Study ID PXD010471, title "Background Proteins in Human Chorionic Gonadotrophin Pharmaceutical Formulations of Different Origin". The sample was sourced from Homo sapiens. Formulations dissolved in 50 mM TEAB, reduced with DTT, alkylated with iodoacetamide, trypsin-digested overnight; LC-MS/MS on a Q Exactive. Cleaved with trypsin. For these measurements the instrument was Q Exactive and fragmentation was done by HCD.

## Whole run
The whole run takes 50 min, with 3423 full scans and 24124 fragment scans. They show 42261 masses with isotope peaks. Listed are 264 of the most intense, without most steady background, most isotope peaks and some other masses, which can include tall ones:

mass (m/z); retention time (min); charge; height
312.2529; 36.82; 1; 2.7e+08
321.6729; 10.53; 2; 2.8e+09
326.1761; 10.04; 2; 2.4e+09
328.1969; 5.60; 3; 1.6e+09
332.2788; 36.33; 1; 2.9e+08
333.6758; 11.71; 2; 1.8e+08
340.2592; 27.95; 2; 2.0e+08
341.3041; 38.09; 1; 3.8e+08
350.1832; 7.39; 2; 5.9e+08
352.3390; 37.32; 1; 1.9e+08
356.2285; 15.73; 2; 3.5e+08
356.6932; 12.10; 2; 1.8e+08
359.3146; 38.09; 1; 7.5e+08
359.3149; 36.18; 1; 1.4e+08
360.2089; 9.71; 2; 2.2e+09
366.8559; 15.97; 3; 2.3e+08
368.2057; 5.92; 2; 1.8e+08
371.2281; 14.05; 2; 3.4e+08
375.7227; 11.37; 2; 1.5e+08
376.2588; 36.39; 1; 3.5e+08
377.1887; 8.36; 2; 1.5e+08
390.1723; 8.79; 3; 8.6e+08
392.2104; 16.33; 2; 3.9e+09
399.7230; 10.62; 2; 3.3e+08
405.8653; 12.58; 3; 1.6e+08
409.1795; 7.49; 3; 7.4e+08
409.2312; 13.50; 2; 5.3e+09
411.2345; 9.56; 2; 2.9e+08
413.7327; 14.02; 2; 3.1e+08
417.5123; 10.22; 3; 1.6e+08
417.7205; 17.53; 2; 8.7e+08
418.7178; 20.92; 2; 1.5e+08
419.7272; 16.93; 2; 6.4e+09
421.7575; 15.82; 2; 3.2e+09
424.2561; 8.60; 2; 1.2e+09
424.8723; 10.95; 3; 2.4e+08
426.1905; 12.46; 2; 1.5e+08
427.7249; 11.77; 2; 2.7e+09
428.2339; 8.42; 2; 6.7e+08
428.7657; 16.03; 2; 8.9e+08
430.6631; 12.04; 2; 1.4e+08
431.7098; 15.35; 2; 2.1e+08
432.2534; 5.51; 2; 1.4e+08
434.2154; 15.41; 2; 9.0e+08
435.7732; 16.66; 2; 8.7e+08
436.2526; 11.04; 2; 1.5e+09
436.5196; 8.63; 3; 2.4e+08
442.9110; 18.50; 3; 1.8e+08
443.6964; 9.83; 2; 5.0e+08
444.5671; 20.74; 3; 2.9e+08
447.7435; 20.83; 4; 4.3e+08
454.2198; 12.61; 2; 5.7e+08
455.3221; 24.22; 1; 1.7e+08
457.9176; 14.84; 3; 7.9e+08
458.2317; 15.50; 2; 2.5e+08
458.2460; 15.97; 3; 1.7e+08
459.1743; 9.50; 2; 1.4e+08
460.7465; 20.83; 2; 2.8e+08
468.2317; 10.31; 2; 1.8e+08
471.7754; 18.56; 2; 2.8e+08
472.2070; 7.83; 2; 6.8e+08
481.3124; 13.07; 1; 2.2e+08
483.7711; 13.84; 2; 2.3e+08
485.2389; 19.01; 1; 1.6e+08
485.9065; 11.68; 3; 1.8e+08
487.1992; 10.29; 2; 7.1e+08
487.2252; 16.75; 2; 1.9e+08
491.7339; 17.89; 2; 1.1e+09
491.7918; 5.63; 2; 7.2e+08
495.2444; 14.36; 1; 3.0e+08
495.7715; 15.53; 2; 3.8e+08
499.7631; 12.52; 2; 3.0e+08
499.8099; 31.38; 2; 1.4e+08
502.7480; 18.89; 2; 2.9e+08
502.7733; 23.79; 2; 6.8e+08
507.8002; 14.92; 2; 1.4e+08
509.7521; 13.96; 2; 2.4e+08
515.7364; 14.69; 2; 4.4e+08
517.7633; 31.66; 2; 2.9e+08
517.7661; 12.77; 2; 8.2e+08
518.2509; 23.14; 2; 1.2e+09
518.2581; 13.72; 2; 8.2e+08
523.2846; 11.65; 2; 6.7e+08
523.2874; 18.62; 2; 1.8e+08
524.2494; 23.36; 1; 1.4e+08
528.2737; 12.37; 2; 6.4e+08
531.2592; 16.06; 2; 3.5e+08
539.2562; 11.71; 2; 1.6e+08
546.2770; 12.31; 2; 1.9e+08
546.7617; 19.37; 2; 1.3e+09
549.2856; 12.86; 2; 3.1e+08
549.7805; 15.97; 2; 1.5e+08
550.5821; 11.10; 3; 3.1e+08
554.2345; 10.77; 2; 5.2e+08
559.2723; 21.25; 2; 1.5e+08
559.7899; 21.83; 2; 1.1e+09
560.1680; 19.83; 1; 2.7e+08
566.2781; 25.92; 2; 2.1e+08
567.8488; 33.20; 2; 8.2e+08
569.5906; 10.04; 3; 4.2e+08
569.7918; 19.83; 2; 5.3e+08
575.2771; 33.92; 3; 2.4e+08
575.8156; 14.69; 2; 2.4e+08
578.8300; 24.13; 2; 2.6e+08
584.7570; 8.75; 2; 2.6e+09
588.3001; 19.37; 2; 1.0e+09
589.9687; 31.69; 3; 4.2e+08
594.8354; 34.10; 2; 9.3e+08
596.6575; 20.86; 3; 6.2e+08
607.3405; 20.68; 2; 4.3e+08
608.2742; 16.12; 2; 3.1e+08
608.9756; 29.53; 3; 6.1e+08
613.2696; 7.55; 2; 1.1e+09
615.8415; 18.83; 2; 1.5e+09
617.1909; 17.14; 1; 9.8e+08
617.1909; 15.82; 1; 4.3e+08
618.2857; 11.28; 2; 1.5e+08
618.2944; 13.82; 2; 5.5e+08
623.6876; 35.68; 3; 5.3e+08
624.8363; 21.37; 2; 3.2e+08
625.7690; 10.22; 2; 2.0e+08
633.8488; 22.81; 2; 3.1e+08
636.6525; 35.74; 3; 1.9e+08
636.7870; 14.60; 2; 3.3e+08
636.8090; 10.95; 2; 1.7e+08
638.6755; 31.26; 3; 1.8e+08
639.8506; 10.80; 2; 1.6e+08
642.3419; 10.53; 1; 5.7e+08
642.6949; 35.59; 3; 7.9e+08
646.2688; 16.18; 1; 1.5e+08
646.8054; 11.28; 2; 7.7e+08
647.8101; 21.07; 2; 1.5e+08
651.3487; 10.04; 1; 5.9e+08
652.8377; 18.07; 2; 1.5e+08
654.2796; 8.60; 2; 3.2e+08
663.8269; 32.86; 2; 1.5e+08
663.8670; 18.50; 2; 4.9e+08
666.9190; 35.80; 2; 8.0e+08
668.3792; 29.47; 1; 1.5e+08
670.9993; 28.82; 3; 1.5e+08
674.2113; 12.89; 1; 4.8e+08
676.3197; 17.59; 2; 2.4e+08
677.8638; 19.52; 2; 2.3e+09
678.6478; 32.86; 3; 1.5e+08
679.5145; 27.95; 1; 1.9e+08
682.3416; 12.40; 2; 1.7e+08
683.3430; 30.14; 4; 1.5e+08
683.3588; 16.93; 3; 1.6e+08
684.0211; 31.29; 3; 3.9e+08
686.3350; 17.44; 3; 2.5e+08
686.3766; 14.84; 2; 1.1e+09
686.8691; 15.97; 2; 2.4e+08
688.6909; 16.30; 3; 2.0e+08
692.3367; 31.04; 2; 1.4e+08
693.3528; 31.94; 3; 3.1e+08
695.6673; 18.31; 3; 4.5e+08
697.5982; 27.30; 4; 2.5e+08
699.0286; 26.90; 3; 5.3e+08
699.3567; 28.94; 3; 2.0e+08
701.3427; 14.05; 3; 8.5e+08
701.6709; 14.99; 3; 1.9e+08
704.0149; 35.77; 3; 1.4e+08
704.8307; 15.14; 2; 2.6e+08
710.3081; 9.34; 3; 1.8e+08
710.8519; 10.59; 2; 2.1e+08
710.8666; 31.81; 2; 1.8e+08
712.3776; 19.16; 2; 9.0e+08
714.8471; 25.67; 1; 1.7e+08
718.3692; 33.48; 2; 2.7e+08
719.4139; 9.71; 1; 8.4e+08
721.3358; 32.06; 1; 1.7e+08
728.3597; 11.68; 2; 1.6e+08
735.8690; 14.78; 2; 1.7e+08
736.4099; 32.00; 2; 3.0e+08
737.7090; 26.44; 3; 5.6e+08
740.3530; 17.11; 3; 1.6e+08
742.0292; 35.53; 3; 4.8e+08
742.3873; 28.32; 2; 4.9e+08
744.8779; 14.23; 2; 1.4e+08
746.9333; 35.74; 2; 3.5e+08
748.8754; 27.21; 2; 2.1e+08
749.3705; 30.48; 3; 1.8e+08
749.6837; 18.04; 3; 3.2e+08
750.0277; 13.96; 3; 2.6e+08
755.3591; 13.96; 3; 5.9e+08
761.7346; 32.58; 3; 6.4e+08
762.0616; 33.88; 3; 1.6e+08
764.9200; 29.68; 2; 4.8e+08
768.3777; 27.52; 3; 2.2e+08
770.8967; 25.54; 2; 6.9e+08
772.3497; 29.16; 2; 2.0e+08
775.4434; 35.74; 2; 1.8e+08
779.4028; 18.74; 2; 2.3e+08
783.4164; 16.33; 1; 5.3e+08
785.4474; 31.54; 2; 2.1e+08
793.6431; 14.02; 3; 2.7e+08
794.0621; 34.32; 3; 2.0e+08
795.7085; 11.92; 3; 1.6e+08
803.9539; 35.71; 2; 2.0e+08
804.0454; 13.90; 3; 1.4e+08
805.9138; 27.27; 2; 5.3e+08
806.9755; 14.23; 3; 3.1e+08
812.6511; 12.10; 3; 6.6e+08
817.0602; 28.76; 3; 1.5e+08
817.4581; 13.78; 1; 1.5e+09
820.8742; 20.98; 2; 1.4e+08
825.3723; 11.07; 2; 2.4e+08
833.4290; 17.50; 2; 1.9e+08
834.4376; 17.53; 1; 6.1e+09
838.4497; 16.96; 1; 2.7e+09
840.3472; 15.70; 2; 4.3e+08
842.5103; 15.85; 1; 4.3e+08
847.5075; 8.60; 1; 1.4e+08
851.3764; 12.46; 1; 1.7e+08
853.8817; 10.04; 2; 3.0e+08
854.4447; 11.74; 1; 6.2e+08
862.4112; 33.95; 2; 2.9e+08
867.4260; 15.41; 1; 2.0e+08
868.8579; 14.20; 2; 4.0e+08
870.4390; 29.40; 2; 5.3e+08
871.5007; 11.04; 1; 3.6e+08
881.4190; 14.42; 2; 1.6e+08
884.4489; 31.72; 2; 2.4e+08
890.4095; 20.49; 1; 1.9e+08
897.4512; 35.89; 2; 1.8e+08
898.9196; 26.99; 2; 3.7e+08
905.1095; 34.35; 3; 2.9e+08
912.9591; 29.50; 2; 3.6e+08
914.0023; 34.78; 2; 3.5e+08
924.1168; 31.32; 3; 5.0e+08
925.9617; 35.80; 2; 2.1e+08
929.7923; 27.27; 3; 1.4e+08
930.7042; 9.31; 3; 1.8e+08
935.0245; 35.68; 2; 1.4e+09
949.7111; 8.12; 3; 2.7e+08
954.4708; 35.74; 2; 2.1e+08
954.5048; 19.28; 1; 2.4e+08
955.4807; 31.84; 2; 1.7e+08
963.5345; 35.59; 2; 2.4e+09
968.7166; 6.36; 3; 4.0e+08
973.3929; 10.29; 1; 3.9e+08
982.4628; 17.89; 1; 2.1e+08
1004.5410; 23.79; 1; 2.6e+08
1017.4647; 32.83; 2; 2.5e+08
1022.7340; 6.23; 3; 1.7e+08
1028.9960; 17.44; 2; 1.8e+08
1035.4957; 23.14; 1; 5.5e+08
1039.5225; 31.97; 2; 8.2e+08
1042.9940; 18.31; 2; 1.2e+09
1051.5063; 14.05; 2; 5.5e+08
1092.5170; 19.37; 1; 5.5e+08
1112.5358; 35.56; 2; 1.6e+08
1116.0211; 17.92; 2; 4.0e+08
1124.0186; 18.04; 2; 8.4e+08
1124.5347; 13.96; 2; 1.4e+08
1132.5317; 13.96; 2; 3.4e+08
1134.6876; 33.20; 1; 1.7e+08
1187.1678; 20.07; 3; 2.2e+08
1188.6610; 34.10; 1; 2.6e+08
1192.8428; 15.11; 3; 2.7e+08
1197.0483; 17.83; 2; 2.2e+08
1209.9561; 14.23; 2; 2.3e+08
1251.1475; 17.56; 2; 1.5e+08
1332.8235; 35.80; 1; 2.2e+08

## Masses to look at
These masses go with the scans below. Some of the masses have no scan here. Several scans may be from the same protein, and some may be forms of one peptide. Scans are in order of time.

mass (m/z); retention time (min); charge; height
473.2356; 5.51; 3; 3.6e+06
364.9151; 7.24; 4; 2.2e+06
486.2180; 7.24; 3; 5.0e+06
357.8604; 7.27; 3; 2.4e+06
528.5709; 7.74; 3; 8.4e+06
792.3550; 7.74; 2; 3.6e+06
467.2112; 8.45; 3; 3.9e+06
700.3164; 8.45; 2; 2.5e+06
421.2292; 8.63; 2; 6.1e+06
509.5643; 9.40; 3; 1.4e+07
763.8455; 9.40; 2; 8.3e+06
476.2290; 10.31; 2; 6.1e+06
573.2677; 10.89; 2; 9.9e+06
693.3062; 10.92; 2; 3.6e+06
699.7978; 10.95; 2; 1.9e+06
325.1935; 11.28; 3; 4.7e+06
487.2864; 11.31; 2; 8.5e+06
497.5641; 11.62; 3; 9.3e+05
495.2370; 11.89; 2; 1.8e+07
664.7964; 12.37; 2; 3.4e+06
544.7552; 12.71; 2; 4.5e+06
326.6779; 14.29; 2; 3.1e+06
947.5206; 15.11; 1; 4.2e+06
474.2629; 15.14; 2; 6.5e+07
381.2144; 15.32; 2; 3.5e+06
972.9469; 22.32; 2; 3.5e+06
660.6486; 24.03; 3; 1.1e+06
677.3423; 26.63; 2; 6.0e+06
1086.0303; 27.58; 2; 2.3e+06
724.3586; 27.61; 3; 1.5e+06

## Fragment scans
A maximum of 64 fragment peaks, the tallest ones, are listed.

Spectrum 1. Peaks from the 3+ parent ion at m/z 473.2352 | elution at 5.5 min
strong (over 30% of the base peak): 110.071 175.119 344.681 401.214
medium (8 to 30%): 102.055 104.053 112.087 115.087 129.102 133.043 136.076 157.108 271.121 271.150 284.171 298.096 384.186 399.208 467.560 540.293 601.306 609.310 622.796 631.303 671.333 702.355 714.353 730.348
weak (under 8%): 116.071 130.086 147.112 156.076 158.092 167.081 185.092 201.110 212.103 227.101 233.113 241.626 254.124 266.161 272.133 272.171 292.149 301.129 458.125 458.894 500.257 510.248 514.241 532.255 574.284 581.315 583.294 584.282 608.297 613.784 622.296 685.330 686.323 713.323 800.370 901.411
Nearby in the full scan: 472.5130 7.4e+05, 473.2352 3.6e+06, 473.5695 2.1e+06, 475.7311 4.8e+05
Proposed peptides:
1) RNQTTEMRPER (very high)
Annotated peaks: 102.055 -> imm E; 104.053 -> imm M; 112.087 -> imm R-NH3; 157.108 -> y1-H2O; 158.092 -> y1-NH3; 175.119 -> y1; 201.110 -> y3(2+); 227.101 -> internal PE; 241.626 -> b4-H2O(2+); 254.124 -> b2-NH3; 271.150 -> b2; 292.149 -> b5-H2O(2+); 344.681 -> y5(2+); 384.186 -> y3-NH3; 399.208 -> b3; 401.214 -> y3; 467.560 -> p-NH3(3+); 500.257 -> b4; 510.248 -> y8(2+); 514.241 -> internal EMRP; 540.293 -> y4-NH3; 574.284 -> y9(2+); 583.294 -> b5-H2O; 584.282 -> b5-NH3; 601.306 -> b5; 613.784 -> b10-NH3(2+); 622.296 -> b10(2+); 622.796 -> y10-NH3(2+); 631.303 -> y10(2+); 671.333 -> y5-NH3; 702.355 -> a6; 713.323 -> b6-NH3; 730.348 -> b6; 800.370 -> y6-NH3; 901.411 -> y7-NH3

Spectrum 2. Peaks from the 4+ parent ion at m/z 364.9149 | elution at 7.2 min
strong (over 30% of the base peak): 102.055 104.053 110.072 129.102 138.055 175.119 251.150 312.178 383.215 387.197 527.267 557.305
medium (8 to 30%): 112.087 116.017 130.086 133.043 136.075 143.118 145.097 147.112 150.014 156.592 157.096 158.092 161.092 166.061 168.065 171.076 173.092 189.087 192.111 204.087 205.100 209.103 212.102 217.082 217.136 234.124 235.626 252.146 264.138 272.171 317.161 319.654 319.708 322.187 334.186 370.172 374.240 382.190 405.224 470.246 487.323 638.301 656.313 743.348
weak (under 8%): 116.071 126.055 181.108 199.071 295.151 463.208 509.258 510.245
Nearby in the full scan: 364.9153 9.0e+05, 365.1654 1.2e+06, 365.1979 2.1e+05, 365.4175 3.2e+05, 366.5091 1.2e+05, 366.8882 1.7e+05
Proposed peptides:
1) MLHAC[Carbamidomethyl]TSEGSAHR (very high)
Annotated peaks: 102.055 -> imm E; 104.053 -> imm M; 110.072 -> imm H; 112.087 -> imm R-NH3; 133.043 -> imm C(cam); 156.592 -> y2(2+); 158.092 -> y1-NH3; 161.092 -> internal TS-CO; 171.076 -> internal TS-H2O; 175.119 -> y1; 181.108 -> internal HA-CO; 189.087 -> internal TS; 192.111 -> y3(2+); 199.071 -> internal SE-H2O; 209.103 -> internal HA; 217.082 -> internal SE; 217.136 -> a2; 235.626 -> y4(2+); 251.150 -> internal LH; 264.138 -> y5(2+); 295.151 -> y2-NH3; 312.178 -> y2; 319.654 -> y6-H2O(2+); 322.187 -> internal LHA; 382.190 -> b3; 383.215 -> y3; 470.246 -> y4; 509.258 -> y5-H2O; 510.245 -> y5-NH3; 527.267 -> y5; 638.301 -> y6-H2O; 656.313 -> y6; 743.348 -> y7

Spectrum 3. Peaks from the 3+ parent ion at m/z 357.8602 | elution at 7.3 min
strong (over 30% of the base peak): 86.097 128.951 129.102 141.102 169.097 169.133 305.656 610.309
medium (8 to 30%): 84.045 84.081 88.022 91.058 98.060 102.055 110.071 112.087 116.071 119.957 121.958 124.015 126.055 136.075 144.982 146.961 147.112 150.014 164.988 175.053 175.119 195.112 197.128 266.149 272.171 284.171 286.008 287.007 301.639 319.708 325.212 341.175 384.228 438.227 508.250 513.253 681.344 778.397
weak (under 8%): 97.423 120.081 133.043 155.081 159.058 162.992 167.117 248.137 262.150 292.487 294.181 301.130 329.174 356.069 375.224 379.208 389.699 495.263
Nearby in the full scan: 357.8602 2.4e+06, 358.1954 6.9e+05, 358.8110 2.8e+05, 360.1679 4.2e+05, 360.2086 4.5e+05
Proposed peptides:
1) PVPPAPGGHSR (very high)
Annotated peaks: 110.071 -> imm H; 112.087 -> imm R-NH3; 169.133 -> a2; 175.119 -> y1; 197.128 -> b2; 262.150 -> y2; 266.149 -> internal PPA; 292.487 -> y9(3+); 294.181 -> b3; 305.656 -> y6(2+); 341.175 -> y7(2+); 389.699 -> y8(2+); 438.227 -> y9(2+); 513.253 -> y5; 610.309 -> y6; 681.344 -> y7; 778.397 -> y8

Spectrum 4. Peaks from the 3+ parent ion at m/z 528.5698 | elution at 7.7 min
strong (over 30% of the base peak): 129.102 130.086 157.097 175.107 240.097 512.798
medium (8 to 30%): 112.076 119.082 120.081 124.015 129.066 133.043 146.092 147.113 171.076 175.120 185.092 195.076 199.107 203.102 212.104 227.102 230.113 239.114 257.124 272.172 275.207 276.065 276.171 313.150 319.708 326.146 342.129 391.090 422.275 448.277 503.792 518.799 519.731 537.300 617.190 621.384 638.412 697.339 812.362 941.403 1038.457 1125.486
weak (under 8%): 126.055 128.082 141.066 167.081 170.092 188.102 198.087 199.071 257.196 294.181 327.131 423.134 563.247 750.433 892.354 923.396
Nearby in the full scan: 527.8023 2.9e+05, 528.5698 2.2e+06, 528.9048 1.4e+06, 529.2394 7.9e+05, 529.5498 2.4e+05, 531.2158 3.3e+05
Proposed peptides:
1) TTQQSPEDC[Carbamidomethyl]DFKK (very high)
Annotated peaks: 120.081 -> imm F; 129.102 -> y1-H2O; 130.086 -> y1-NH3; 133.043 -> imm C(cam); 147.113 -> y1; 175.107 -> a2; 185.092 -> b2-H2O; 203.102 -> b2; 257.196 -> y2-H2O; 275.207 -> y2; 313.150 -> b3-H2O; 342.129 -> internal PED; 391.090 -> internal DC[Carbamidomethyl]D; 422.275 -> y3; 423.134 -> internal C[Carbamidomethyl]DF; 519.731 -> y8(2+); 537.300 -> y4; 563.247 -> y9(2+); 617.190 -> internal PEDC[Carbamidomethyl]D; 697.339 -> y5; 812.362 -> y6; 923.396 -> y7-H2O; 941.403 -> y7; 1038.457 -> y8; 1125.486 -> y9

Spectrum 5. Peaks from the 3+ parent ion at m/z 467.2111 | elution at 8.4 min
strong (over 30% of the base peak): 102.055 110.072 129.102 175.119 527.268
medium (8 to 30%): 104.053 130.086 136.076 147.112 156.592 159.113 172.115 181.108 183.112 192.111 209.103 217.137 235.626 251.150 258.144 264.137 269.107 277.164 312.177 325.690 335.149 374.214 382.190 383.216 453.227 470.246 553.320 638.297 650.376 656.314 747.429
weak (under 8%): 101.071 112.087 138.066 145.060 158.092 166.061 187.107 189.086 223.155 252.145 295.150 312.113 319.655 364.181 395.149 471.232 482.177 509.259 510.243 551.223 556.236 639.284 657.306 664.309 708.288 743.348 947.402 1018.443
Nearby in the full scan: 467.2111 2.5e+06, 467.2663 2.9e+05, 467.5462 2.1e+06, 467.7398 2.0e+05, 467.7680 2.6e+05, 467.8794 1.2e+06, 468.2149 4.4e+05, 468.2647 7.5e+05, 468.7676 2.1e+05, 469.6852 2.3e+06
Relative to scan 2, this peptide measures about 57.02 Da lighter. Recurring here: that scan's y3, y3(2+), y4, y4(2+), y5, y5(2+), y6 and y7.
Proposed peptides:
1) MLHACTSEGSAHR (very high)
Annotated peaks: 102.055 -> imm E; 104.053 -> imm M; 110.072 -> imm H; 112.087 -> imm R-NH3; 145.060 -> internal GS; 156.592 -> y2(2+); 158.092 -> y1-NH3; 175.119 -> y1; 181.108 -> internal HA-CO; 189.086 -> internal TS; 192.111 -> y3(2+); 209.103 -> internal HA; 217.137 -> a2; 223.155 -> internal LH-CO; 235.626 -> y4(2+); 251.150 -> internal LH; 264.137 -> y5(2+); 295.150 -> y2-NH3; 312.113 -> internal HAC; 312.177 -> y2; 319.655 -> y6-H2O(2+); 364.181 -> b3-H2O; 382.190 -> b3; 383.216 -> y3; 453.227 -> b4; 470.246 -> y4; 509.259 -> y5-H2O; 510.243 -> y5-NH3; 527.268 -> y5; 556.236 -> b5; 638.297 -> y6-H2O; 656.314 -> y6; 743.348 -> y7; 947.402 -> y9; 1018.443 -> y10

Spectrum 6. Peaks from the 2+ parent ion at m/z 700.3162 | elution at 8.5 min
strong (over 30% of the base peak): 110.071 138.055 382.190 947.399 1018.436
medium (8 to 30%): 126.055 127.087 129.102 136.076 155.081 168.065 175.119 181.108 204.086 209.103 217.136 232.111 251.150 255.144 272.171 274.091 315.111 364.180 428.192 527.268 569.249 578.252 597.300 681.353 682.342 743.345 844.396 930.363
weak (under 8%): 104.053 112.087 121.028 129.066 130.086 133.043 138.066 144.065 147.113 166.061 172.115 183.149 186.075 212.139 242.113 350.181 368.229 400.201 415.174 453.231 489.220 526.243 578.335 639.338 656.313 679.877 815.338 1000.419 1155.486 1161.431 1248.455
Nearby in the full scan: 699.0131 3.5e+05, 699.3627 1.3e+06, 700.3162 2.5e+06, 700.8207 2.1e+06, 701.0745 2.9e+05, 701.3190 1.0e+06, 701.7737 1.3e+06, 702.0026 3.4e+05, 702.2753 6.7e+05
Same neutral mass as scan 5, at another charge and at about the same time. The peaks in common include that scan's b3, b4, y1, y5, y6, y7, y9 and y10.
Proposed peptides:
1) MLHACTSEGSAHR (very high)
Annotated peaks: 104.053 -> imm M; 110.071 -> imm H; 112.087 -> imm R-NH3; 175.119 -> y1; 181.108 -> internal HA-CO; 209.103 -> internal HA; 217.136 -> a2; 251.150 -> internal LH; 364.180 -> b3-H2O; 382.190 -> b3; 453.231 -> b4; 527.268 -> y5; 569.249 -> y11-H2O(2+); 578.252 -> y11(2+); 656.313 -> y6; 743.345 -> y7; 844.396 -> y8; 947.399 -> y9; 1000.419 -> y10-H2O; 1018.436 -> y10; 1155.486 -> y11

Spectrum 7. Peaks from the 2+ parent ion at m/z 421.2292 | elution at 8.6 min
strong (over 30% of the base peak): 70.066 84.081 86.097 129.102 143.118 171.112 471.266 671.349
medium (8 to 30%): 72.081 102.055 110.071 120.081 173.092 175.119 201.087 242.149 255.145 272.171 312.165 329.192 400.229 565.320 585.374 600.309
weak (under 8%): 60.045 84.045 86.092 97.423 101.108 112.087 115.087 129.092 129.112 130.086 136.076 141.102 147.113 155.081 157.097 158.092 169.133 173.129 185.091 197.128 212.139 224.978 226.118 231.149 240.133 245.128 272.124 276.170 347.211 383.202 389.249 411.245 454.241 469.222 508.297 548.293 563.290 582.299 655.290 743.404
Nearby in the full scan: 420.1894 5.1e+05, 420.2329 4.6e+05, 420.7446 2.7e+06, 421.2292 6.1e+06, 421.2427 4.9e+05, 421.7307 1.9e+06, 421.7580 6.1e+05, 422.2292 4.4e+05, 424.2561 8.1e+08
Proposed peptides:
1) GLAEAAGPR (very high)
Annotated peaks: 70.066 -> imm P; 84.045 -> imm E-H2O; 86.097 -> imm L/I; 102.055 -> imm E; 112.087 -> imm R-NH3; 129.112 -> imm R; 143.118 -> a2; 155.081 -> internal GP; 158.092 -> y1-NH3; 171.112 -> b2; 173.092 -> internal AE-CO; 175.119 -> y1; 201.087 -> internal AE; 226.118 -> internal AGP; 242.149 -> b3; 255.145 -> y2-NH3; 272.124 -> internal AEA; 272.171 -> y2; 312.165 -> y3-NH3; 329.192 -> y3; 383.202 -> y4-NH3; 400.229 -> y4; 454.241 -> y5-NH3; 471.266 -> y5; 582.299 -> y6-H2O; 600.309 -> y6; 671.349 -> y7

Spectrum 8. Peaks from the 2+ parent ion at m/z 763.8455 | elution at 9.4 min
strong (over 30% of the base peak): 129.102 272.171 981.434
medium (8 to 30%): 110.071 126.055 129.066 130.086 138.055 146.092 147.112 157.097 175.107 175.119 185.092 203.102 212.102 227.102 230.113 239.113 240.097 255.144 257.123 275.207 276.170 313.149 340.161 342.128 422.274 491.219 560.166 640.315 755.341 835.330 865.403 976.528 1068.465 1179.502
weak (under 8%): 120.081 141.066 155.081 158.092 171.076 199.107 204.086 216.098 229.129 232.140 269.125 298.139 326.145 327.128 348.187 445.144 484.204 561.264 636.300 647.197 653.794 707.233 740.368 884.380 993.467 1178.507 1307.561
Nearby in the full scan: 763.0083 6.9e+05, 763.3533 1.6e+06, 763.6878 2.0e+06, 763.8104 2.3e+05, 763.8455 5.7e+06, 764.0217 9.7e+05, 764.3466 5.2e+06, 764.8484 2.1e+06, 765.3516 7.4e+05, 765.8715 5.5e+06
Compared with scan 4, this peptide measures about 57.01 Da lighter. Shared peaks include scan 4's b2, y1, y2 and y3. Shifted by that mass, divided by the ion's charge: that scan's y5 to 640.315, y6 to 755.341, y7 to 884.380, y8 to 981.434, y8(2+) to 491.219.
Proposed peptides:
1) TTQQSPEDCDFKK (very high)
Annotated peaks: 120.081 -> imm F; 129.102 -> y1-H2O; 130.086 -> y1-NH3; 147.112 -> y1; 175.107 -> a2; 185.092 -> b2-H2O; 203.102 -> b2; 275.207 -> y2; 313.149 -> b3-H2O; 342.128 -> internal PED; 422.274 -> y3; 491.219 -> y8(2+); 560.166 -> internal PEDCD; 640.315 -> y5; 653.794 -> y11-H2O(2+); 707.233 -> internal PEDCDF; 755.341 -> y6; 884.380 -> y7; 981.434 -> y8; 1068.465 -> y9; 1178.507 -> y10-H2O; 1179.502 -> y10-NH3; 1307.561 -> y11-NH3

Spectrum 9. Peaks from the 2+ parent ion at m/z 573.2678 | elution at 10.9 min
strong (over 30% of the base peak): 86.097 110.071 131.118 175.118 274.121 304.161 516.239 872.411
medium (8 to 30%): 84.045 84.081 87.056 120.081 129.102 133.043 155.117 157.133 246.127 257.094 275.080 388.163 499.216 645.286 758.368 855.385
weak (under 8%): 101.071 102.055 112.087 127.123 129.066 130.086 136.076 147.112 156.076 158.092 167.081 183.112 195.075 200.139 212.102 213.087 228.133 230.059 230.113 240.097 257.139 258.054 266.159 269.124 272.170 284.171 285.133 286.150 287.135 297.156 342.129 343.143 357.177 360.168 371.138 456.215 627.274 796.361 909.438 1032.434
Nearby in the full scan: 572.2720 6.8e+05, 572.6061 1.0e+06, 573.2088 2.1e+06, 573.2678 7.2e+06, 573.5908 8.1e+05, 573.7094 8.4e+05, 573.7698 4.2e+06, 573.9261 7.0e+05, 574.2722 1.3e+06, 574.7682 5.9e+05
Proposed peptides:
1) LC[Carbamidomethyl]NIEPDER (very high)
Annotated peaks: 84.045 -> imm E-H2O; 86.097 -> imm L/I; 87.056 -> imm N; 102.055 -> imm E; 112.087 -> imm R-NH3; 133.043 -> imm C(cam); 158.092 -> y1-NH3; 175.118 -> y1; 200.139 -> internal NI-CO; 213.087 -> internal PD; 228.133 -> internal NI; 246.127 -> a2; 274.121 -> b2; 275.080 -> internal C[Carbamidomethyl]N; 286.150 -> y2-H2O; 287.135 -> y2-NH3; 304.161 -> y2; 342.129 -> internal EPD; 357.177 -> internal NIE; 360.168 -> a3; 371.138 -> b3-NH3; 388.163 -> b3; 499.216 -> y4-NH3; 516.239 -> y4; 627.274 -> y5-H2O; 645.286 -> y5; 758.368 -> y6; 855.385 -> y7-NH3; 872.411 -> y7; 1032.434 -> y8

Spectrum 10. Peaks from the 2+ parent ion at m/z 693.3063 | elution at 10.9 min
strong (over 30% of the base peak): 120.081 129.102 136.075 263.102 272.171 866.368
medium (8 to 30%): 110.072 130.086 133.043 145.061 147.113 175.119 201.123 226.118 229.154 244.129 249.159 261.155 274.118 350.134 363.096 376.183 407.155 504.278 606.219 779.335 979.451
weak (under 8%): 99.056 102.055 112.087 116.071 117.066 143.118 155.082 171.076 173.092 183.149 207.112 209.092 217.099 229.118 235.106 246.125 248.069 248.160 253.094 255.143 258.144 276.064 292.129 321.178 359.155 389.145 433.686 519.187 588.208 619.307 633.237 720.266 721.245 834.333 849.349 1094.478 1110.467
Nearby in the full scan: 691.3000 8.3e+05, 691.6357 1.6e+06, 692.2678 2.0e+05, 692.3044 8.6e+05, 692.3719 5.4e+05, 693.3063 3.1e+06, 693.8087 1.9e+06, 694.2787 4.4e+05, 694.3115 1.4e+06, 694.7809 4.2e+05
Proposed peptides:
1) GSFDISC[Carbamidomethyl]DKDNK (very high)
Annotated peaks: 117.066 -> a2; 120.081 -> imm F; 129.102 -> y1-H2O; 130.086 -> y1-NH3; 133.043 -> imm C(cam); 145.061 -> b2; 147.113 -> y1; 201.123 -> internal IS; 207.112 -> internal SF-CO; 217.099 -> internal SF-H2O; 229.118 -> internal DI; 235.106 -> internal SF; 244.129 -> y2-NH3; 248.069 -> internal SC[Carbamidomethyl]; 261.155 -> y2; 263.102 -> internal FD; 274.118 -> b3-H2O; 276.064 -> internal C[Carbamidomethyl]D; 292.129 -> b3; 350.134 -> internal SFD; 359.155 -> y3-NH3; 363.096 -> internal SC[Carbamidomethyl]D; 376.183 -> y3; 389.145 -> b4-H2O; 407.155 -> b4; 433.686 -> y7(2+); 504.278 -> y4; 519.187 -> internal C[Carbamidomethyl]DKD; 619.307 -> y5; 779.335 -> y6; 866.368 -> y7; 979.451 -> y8; 1094.478 -> y9

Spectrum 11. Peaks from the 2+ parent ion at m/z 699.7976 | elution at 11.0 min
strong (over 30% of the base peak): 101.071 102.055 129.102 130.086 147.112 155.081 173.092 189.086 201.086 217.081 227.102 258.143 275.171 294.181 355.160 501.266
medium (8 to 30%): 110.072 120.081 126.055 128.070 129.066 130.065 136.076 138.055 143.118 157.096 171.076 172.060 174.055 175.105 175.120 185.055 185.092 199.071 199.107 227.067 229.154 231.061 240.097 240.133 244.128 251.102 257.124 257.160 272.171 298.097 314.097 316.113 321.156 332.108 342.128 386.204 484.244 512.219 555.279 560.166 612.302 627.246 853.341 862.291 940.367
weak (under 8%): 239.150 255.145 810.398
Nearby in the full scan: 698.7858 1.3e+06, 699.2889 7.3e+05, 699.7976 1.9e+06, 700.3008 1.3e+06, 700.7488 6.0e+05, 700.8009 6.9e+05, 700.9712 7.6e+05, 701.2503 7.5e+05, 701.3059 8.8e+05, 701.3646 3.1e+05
Relative to scan 8, this peptide measures about 128.10 Da lighter. Recurring here: scan 8's y1. Shifted by that mass: that scan's y3 to 294.181 (y2 here), y5 to 512.219 (y4 here), y6 to 627.246 (y5 here), y8 to 853.341 (y7 here), y9 to 940.367 (y8 here).
Proposed peptides:
1) TTQQSPEDCDFK (high)
Annotated peaks: 101.071 -> imm Q; 102.055 -> imm E; 120.081 -> imm F; 129.102 -> y1-H2O; 130.086 -> y1-NH3; 147.112 -> y1; 175.105 -> a2; 185.092 -> b2-H2O; 294.181 -> y2; 512.219 -> y4; 627.246 -> y5; 853.341 -> y7; 940.367 -> y8

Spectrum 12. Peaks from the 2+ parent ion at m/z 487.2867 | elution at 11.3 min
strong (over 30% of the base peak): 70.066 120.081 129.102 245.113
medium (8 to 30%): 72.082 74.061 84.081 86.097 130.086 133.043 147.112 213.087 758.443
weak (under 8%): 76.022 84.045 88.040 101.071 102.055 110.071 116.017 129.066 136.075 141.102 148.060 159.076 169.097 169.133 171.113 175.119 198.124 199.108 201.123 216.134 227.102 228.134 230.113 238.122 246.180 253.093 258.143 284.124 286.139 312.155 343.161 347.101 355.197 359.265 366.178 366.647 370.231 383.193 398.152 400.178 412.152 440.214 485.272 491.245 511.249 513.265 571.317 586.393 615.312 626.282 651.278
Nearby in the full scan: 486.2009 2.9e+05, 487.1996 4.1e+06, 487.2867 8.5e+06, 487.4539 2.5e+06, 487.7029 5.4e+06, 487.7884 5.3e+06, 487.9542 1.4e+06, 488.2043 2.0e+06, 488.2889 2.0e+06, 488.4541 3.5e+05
Proposed peptides:
1) SKGDINLVK (very high)
Annotated peaks: 72.082 -> imm V; 84.081 -> imm K-NH3; 86.097 -> imm L/I; 88.040 -> imm D; 129.102 -> y1-H2O; 130.086 -> y1-NH3; 147.112 -> y1; 198.124 -> b2-H2O; 199.108 -> b2-NH3; 216.134 -> b2; 246.180 -> y2; 359.265 -> y3; 586.393 -> y5; 615.312 -> b6; 758.443 -> y7

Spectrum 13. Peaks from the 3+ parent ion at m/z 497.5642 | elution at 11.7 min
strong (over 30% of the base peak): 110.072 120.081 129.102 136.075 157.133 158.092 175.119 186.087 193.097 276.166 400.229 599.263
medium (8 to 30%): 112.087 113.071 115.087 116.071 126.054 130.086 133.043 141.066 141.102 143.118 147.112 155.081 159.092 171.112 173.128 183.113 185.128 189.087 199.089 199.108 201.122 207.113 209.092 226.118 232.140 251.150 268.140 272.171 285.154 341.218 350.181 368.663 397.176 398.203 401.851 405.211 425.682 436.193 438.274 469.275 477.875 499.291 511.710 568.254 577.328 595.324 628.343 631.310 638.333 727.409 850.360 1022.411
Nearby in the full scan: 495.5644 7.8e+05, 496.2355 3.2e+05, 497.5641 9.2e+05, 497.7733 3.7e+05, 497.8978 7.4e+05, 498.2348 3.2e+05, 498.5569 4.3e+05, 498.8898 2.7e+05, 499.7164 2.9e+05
Proposed peptides:
1) NAVALGDGGHYTC[Carbamidomethyl]R (very high)
Annotated peaks: 110.072 -> imm H; 112.087 -> imm R-NH3; 133.043 -> imm C(cam); 136.075 -> imm Y; 158.092 -> a2; 175.119 -> y1; 186.087 -> b2; 285.154 -> b3; 341.218 -> internal VALG; 368.663 -> y5(2+); 397.176 -> y6(2+); 425.682 -> y7(2+); 436.193 -> y3; 469.275 -> b5; 511.710 -> y9(2+); 568.254 -> y10(2+); 599.263 -> y4; 850.360 -> y7; 1022.411 -> y9

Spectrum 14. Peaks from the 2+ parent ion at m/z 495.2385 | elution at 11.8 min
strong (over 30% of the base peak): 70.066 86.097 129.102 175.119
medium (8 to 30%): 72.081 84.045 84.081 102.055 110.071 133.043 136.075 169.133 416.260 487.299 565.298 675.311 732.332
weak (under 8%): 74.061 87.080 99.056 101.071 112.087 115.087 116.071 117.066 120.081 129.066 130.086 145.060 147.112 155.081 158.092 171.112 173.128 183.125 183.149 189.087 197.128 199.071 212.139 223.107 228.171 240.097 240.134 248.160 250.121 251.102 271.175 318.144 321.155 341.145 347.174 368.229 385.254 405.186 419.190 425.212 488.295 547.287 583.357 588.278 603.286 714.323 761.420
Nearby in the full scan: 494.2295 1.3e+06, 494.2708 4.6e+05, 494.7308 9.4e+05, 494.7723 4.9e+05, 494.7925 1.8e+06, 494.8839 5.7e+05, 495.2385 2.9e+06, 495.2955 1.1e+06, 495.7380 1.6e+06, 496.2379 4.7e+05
Proposed peptides:
1) GSLGSYSYR (very high)
Annotated peaks: 86.097 -> imm L/I; 112.087 -> imm R-NH3; 117.066 -> a2; 136.075 -> imm Y; 145.060 -> b2; 158.092 -> y1-NH3; 175.119 -> y1; 240.134 -> b3-H2O; 321.155 -> y2-NH3; 425.212 -> y3; 588.278 -> y4; 675.311 -> y5; 714.323 -> y6-H2O; 732.332 -> y6

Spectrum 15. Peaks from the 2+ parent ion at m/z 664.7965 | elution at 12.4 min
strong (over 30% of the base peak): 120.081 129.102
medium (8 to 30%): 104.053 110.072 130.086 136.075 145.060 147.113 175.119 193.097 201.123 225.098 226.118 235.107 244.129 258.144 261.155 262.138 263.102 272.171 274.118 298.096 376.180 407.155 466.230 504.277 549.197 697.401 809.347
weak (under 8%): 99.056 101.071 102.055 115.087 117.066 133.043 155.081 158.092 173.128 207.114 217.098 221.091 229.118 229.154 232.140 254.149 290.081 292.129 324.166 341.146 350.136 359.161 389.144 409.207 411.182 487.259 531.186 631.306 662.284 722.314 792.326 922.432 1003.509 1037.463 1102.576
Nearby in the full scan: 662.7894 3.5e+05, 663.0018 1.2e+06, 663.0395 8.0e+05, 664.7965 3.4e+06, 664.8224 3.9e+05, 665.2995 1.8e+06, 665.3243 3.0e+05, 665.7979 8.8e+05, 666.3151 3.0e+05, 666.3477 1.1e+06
Against scan 10, this peptide measures about 57.02 Da lighter. The peaks in common include scan 10's b2, b3, b4, y1, y2, y3 and y4. Shifted by that mass: that scan's y6 to 722.314, y7 to 809.347, y8 to 922.432, y9 to 1037.463.
Proposed peptides:
1) GSFDISCDKDNK (very high)
Annotated peaks: 117.066 -> a2; 120.081 -> imm F; 129.102 -> y1-H2O; 130.086 -> y1-NH3; 145.060 -> b2; 147.113 -> y1; 173.128 -> internal IS-CO; 201.123 -> internal IS; 207.114 -> internal SF-CO; 217.098 -> internal SF-H2O; 229.118 -> internal DI; 235.107 -> internal SF; 244.129 -> y2-NH3; 261.155 -> y2; 263.102 -> internal FD; 274.118 -> b3-H2O; 292.129 -> b3; 350.136 -> internal SFD; 376.180 -> y3; 389.144 -> b4-H2O; 407.155 -> b4; 504.277 -> y4; 722.314 -> y6; 792.326 -> y7-NH3; 809.347 -> y7; 922.432 -> y8; 1037.463 -> y9

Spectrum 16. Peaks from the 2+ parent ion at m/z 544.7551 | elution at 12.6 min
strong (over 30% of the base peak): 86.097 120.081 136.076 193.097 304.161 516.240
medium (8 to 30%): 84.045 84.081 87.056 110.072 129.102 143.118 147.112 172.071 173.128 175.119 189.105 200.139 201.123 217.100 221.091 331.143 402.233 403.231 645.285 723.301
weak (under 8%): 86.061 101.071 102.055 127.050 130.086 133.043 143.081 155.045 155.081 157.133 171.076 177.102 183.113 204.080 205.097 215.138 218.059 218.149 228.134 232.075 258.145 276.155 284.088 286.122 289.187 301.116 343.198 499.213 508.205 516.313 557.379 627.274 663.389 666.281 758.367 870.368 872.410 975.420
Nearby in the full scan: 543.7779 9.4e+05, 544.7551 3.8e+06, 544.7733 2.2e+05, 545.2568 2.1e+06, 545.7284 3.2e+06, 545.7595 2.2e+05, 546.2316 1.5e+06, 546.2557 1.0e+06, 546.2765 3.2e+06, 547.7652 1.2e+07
Compared with scan 9, this peptide measures about 57.03 Da lighter. Shared peaks include scan 9's y1, y2, y4, y5, y6 and y7. Moved by the same mass: scan 9's b2 to 217.100, b3 to 331.143, y8 to 975.420.
Proposed peptides:
1) LCNIEPDER (very high)
Annotated peaks: 84.045 -> imm E-H2O; 86.097 -> imm L/I; 87.056 -> imm N; 102.055 -> imm E; 175.119 -> y1; 189.105 -> a2; 217.100 -> b2; 304.161 -> y2; 331.143 -> b3; 499.213 -> y4-NH3; 516.240 -> y4; 627.274 -> y5-H2O; 645.285 -> y5; 758.367 -> y6; 872.410 -> y7; 975.420 -> y8

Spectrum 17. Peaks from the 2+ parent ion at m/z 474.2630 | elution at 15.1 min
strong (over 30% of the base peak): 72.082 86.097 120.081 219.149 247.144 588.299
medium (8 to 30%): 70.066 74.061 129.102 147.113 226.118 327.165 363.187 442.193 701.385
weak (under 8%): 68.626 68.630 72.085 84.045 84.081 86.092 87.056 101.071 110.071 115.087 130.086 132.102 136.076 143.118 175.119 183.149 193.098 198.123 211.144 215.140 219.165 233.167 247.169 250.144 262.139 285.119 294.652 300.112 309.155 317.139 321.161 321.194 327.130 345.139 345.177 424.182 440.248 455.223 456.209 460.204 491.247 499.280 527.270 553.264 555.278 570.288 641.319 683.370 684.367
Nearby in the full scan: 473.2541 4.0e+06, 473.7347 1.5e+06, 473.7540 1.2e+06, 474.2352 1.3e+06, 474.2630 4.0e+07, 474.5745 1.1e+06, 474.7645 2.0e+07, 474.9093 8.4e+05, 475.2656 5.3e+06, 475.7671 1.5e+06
Proposed peptides:
1) VFLPQTDK (very high)
Annotated peaks: 70.066 -> imm P; 72.082 -> imm V; 74.061 -> imm T; 84.045 -> imm Q-NH3; 84.081 -> imm K-NH3; 86.097 -> imm L/I; 101.071 -> imm Q; 120.081 -> imm F; 129.102 -> y1-H2O; 130.086 -> y1-NH3; 147.113 -> y1; 183.149 -> internal LP-CO; 198.123 -> internal PQ-CO; 211.144 -> internal LP; 219.149 -> a2; 226.118 -> internal PQ; 247.144 -> b2; 262.139 -> y2; 294.652 -> y5(2+); 309.155 -> internal PQT-H2O; 327.130 -> internal QTD-H2O; 327.165 -> internal PQT; 345.139 -> internal QTD; 345.177 -> y3-H2O; 363.187 -> y3; 440.248 -> internal LPQT; 442.193 -> internal PQTD; 491.247 -> y4; 570.288 -> y5-H2O; 588.299 -> y5; 683.370 -> y6-H2O; 701.385 -> y6

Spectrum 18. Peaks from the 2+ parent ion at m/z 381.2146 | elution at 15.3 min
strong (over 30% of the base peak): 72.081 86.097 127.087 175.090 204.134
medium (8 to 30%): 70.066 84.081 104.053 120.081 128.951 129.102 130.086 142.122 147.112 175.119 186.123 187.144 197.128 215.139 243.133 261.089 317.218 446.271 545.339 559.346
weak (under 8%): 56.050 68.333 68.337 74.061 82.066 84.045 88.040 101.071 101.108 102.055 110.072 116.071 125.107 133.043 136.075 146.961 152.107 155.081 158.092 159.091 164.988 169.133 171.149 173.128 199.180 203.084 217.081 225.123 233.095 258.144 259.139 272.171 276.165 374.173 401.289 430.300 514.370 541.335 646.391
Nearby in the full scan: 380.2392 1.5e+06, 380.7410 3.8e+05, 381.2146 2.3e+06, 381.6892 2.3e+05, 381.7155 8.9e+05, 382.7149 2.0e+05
Proposed peptides:
1) SEVGTIR (very low)
Annotated peaks: 72.081 -> imm V; 74.061 -> imm T; 84.045 -> imm E-H2O; 86.097 -> imm L/I; 102.055 -> imm E; 158.092 -> y1-NH3; 175.119 -> y1; 217.081 -> b2; 258.144 -> internal VGT; 446.271 -> y4; 545.339 -> y5

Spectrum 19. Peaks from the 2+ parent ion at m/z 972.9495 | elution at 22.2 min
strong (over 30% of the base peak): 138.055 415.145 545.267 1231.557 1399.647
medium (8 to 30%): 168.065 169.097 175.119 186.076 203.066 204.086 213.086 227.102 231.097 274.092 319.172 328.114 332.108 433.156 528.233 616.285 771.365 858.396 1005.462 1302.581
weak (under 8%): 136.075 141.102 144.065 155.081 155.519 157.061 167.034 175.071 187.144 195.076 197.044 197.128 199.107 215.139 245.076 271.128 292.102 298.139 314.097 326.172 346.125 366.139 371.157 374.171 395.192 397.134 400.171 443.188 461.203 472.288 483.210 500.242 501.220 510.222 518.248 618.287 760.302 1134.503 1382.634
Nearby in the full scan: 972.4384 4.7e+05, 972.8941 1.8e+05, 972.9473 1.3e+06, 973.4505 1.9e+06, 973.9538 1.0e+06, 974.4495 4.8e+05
Proposed peptides:
1) SDETLPAPEFSPEPESGR (very high)
Annotated peaks: 141.102 -> internal PA-CO; 169.097 -> internal PA; 175.071 -> a2; 175.119 -> y1; 187.144 -> internal TL-CO; 197.128 -> internal TL-H2O; 199.107 -> internal PE-CO; 203.066 -> b2; 213.086 -> internal ET-H2O; 215.139 -> internal TL; 227.102 -> internal PE; 231.097 -> internal ET; 245.076 -> internal DE; 298.139 -> internal APE; 314.097 -> b3-H2O; 319.172 -> y3; 328.114 -> internal DET-H2O; 332.108 -> b3; 346.125 -> internal DET; 371.157 -> internal PESG; 374.171 -> internal PEF; 395.192 -> internal PAPE; 415.145 -> b4-H2O; 433.156 -> b4; 461.203 -> internal PEFS; 528.233 -> b5-H2O; 545.267 -> y5; 616.285 -> y11(2+); 771.365 -> y7; 858.396 -> y8; 1005.462 -> y9; 1134.503 -> y10; 1231.557 -> y11; 1399.647 -> y13

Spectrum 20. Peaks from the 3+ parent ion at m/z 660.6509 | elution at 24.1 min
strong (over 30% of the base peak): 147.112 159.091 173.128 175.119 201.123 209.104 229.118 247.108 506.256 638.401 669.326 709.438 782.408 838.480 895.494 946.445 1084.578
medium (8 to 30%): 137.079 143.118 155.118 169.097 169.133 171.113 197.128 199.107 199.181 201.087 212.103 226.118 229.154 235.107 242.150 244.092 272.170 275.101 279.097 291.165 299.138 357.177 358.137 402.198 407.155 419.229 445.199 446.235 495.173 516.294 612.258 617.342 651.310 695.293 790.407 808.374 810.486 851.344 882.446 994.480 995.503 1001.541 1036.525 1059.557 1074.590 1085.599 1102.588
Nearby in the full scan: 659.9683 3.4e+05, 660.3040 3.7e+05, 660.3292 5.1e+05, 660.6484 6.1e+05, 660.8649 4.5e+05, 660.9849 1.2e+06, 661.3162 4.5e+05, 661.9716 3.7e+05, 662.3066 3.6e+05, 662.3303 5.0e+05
Proposed peptides:
1) VETDYDQYALLYSQGSK (very high)
Annotated peaks: 137.079 -> y3-H2O(2+); 147.112 -> y1; 201.123 -> a2; 229.118 -> b2; 291.165 -> y3; 402.198 -> y4-NH3; 407.155 -> internal YDQ; 419.229 -> y4; 445.199 -> b4; 495.173 -> internal TDYD; 506.256 -> y5; 651.310 -> y6-H2O; 669.326 -> y6; 782.408 -> y7; 851.344 -> b7; 895.494 -> y8

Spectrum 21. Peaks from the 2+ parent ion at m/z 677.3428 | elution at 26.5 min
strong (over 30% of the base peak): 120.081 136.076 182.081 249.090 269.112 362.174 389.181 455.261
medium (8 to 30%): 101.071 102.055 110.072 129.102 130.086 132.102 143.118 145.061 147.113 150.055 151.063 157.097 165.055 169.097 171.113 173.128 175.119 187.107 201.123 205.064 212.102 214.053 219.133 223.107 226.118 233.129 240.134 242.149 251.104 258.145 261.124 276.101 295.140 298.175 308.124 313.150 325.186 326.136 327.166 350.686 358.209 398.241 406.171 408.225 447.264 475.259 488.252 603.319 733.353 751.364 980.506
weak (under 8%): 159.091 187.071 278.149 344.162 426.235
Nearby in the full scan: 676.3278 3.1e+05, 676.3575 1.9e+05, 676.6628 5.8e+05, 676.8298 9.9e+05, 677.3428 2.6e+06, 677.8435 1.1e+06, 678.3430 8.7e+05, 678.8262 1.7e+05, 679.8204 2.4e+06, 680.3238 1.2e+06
Proposed peptides:
1) TM[Oxidation]LLQPAGSLGSY (very high)
Annotated peaks: 101.071 -> imm Q; 136.076 -> imm Y; 182.081 -> y1; 226.118 -> internal PAG; 240.134 -> internal GSL-H2O; 249.090 -> b2; 251.104 -> y2-H2O; 258.145 -> internal GSL; 269.112 -> y2; 298.175 -> b3-CH4SO; 308.124 -> y3-H2O; 313.150 -> internal PAGS; 326.136 -> y3; 344.162 -> b3-H2O; 362.174 -> b3; 426.235 -> internal PAGSL; 447.264 -> a4; 475.259 -> b4; 603.319 -> b5; 733.353 -> y8-H2O; 751.364 -> y8

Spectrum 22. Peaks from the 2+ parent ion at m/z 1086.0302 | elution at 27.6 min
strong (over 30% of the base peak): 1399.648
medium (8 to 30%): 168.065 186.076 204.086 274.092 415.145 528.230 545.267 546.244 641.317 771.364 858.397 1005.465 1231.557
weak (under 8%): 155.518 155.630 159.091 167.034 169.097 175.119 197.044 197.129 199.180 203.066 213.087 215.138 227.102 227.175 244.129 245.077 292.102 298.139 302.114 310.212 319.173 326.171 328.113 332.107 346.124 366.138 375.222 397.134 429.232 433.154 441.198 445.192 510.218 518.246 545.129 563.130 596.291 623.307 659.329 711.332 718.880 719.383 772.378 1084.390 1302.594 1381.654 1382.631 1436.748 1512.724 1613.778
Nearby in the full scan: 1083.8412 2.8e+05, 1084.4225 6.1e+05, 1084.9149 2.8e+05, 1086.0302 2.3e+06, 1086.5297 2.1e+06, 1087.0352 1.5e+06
Against scan 19, the neutral mass is about 226.16 Da heavier. Shared peaks include scan 19's y1, y3, y5, y7, y8, y9, y11 and y13. Moved by the same mass: scan 19's b2 to 429.232 (b4 here), b4 to 659.329 (b6 here).
Proposed peptides:
1) ILSDETLPAPEFSPEPESGR (very high)
Annotated peaks: 169.097 -> internal PA; 175.119 -> y1; 197.129 -> internal TL-H2O; 199.180 -> a2; 203.066 -> internal SD; 215.138 -> internal TL; 227.102 -> internal PE; 227.175 -> b2; 245.077 -> internal DE; 298.139 -> internal APE; 319.173 -> y3; 328.113 -> internal DET-H2O; 332.107 -> internal SDE; 346.124 -> internal DET; 429.232 -> b4; 433.154 -> internal SDET; 445.192 -> internal LSDE; 545.267 -> y5; 641.317 -> b6-H2O; 659.329 -> b6; 771.364 -> y7; 858.397 -> y8; 1005.465 -> y9; 1231.557 -> y11; 1302.594 -> y12; 1382.631 -> y13-NH3; 1399.648 -> y13; 1512.724 -> y14; 1613.778 -> y15

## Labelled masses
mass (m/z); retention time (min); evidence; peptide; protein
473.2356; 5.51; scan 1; RNQTTEMRPER; CRNN
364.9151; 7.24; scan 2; MLHAC[Carbamidomethyl]TSEGSAHR; HGFAC
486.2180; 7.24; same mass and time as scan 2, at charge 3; MLHAC[Carbamidomethyl]TSEGSAHR; HGFAC
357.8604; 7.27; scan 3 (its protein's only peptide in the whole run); PVPPAPGGHSR; TMEM108 (rests on one peptide)
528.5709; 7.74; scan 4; TTQQSPEDC[Carbamidomethyl]DFKK; CAMP
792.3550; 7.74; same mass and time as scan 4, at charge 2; TTQQSPEDC[Carbamidomethyl]DFKK; CAMP
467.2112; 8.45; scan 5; MLHACTSEGSAHR; HGFAC
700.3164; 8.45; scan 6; MLHACTSEGSAHR; HGFAC
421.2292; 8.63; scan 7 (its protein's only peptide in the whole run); GLAEAAGPR; FAM174A (rests on one peptide)
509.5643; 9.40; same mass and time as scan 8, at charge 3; TTQQSPEDCDFKK; CAMP
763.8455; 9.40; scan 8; TTQQSPEDCDFKK; CAMP
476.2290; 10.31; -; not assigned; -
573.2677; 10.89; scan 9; LC[Carbamidomethyl]NIEPDER; HGFAC
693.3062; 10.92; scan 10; GSFDISC[Carbamidomethyl]DKDNK; CAMP
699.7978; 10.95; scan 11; TTQQSPEDCDFK; CAMP
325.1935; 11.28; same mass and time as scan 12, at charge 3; SKGDINLVK; BMPR2
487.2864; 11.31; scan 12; SKGDINLVK; BMPR2
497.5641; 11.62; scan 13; NAVALGDGGHYTC[Carbamidomethyl]R; A1BG
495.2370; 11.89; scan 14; GSLGSYSYR; PTGDS
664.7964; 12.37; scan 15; GSFDISCDKDNK; CAMP
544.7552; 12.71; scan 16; LCNIEPDER; HGFAC
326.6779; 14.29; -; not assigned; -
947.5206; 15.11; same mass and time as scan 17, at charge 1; VFLPQTDK; PTGDS
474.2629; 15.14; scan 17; VFLPQTDK; PTGDS
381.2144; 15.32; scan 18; SEVGTIR (only a guess); BMPR2, if the peptide is right
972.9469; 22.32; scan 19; SDETLPAPEFSPEPESGR; A1BG
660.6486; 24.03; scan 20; VETDYDQYALLYSQGSK; PTGDS
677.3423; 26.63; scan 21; TM[Oxidation]LLQPAGSLGSY; PTGDS
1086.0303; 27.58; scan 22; ILSDETLPAPEFSPEPESGR; A1BG
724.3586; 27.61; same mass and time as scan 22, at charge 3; ILSDETLPAPEFSPEPESGR; A1BG

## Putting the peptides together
- Scans 2, 5, 6, 9 and 16: 2 peptides of Hepatocyte growth factor activator serine protease (HGFAC, Q04756). These scans cover residues 118-130 and 277-285 of its 655 residues.
- Scans 4, 8, 10, 11 and 15: 3 peptides of Cathelicidin antimicrobial peptide (CAMP, P49913). These scans cover residues 89-101 and 119-130 of its 170 residues.
- Scans 13, 19 and 22: 3 peptides of Alpha-1B-glycoprotein (A1BG, P04217). These scans cover residues 267-280 and 300-319 of its 495 residues.
- Scans 14, 17, 20 and 21: 4 peptides of Prostaglandin-H2 D-isomerase (PTGDS, P41222). These scans cover residues 93-108, 121-137 and 178-185 of its 190 residues.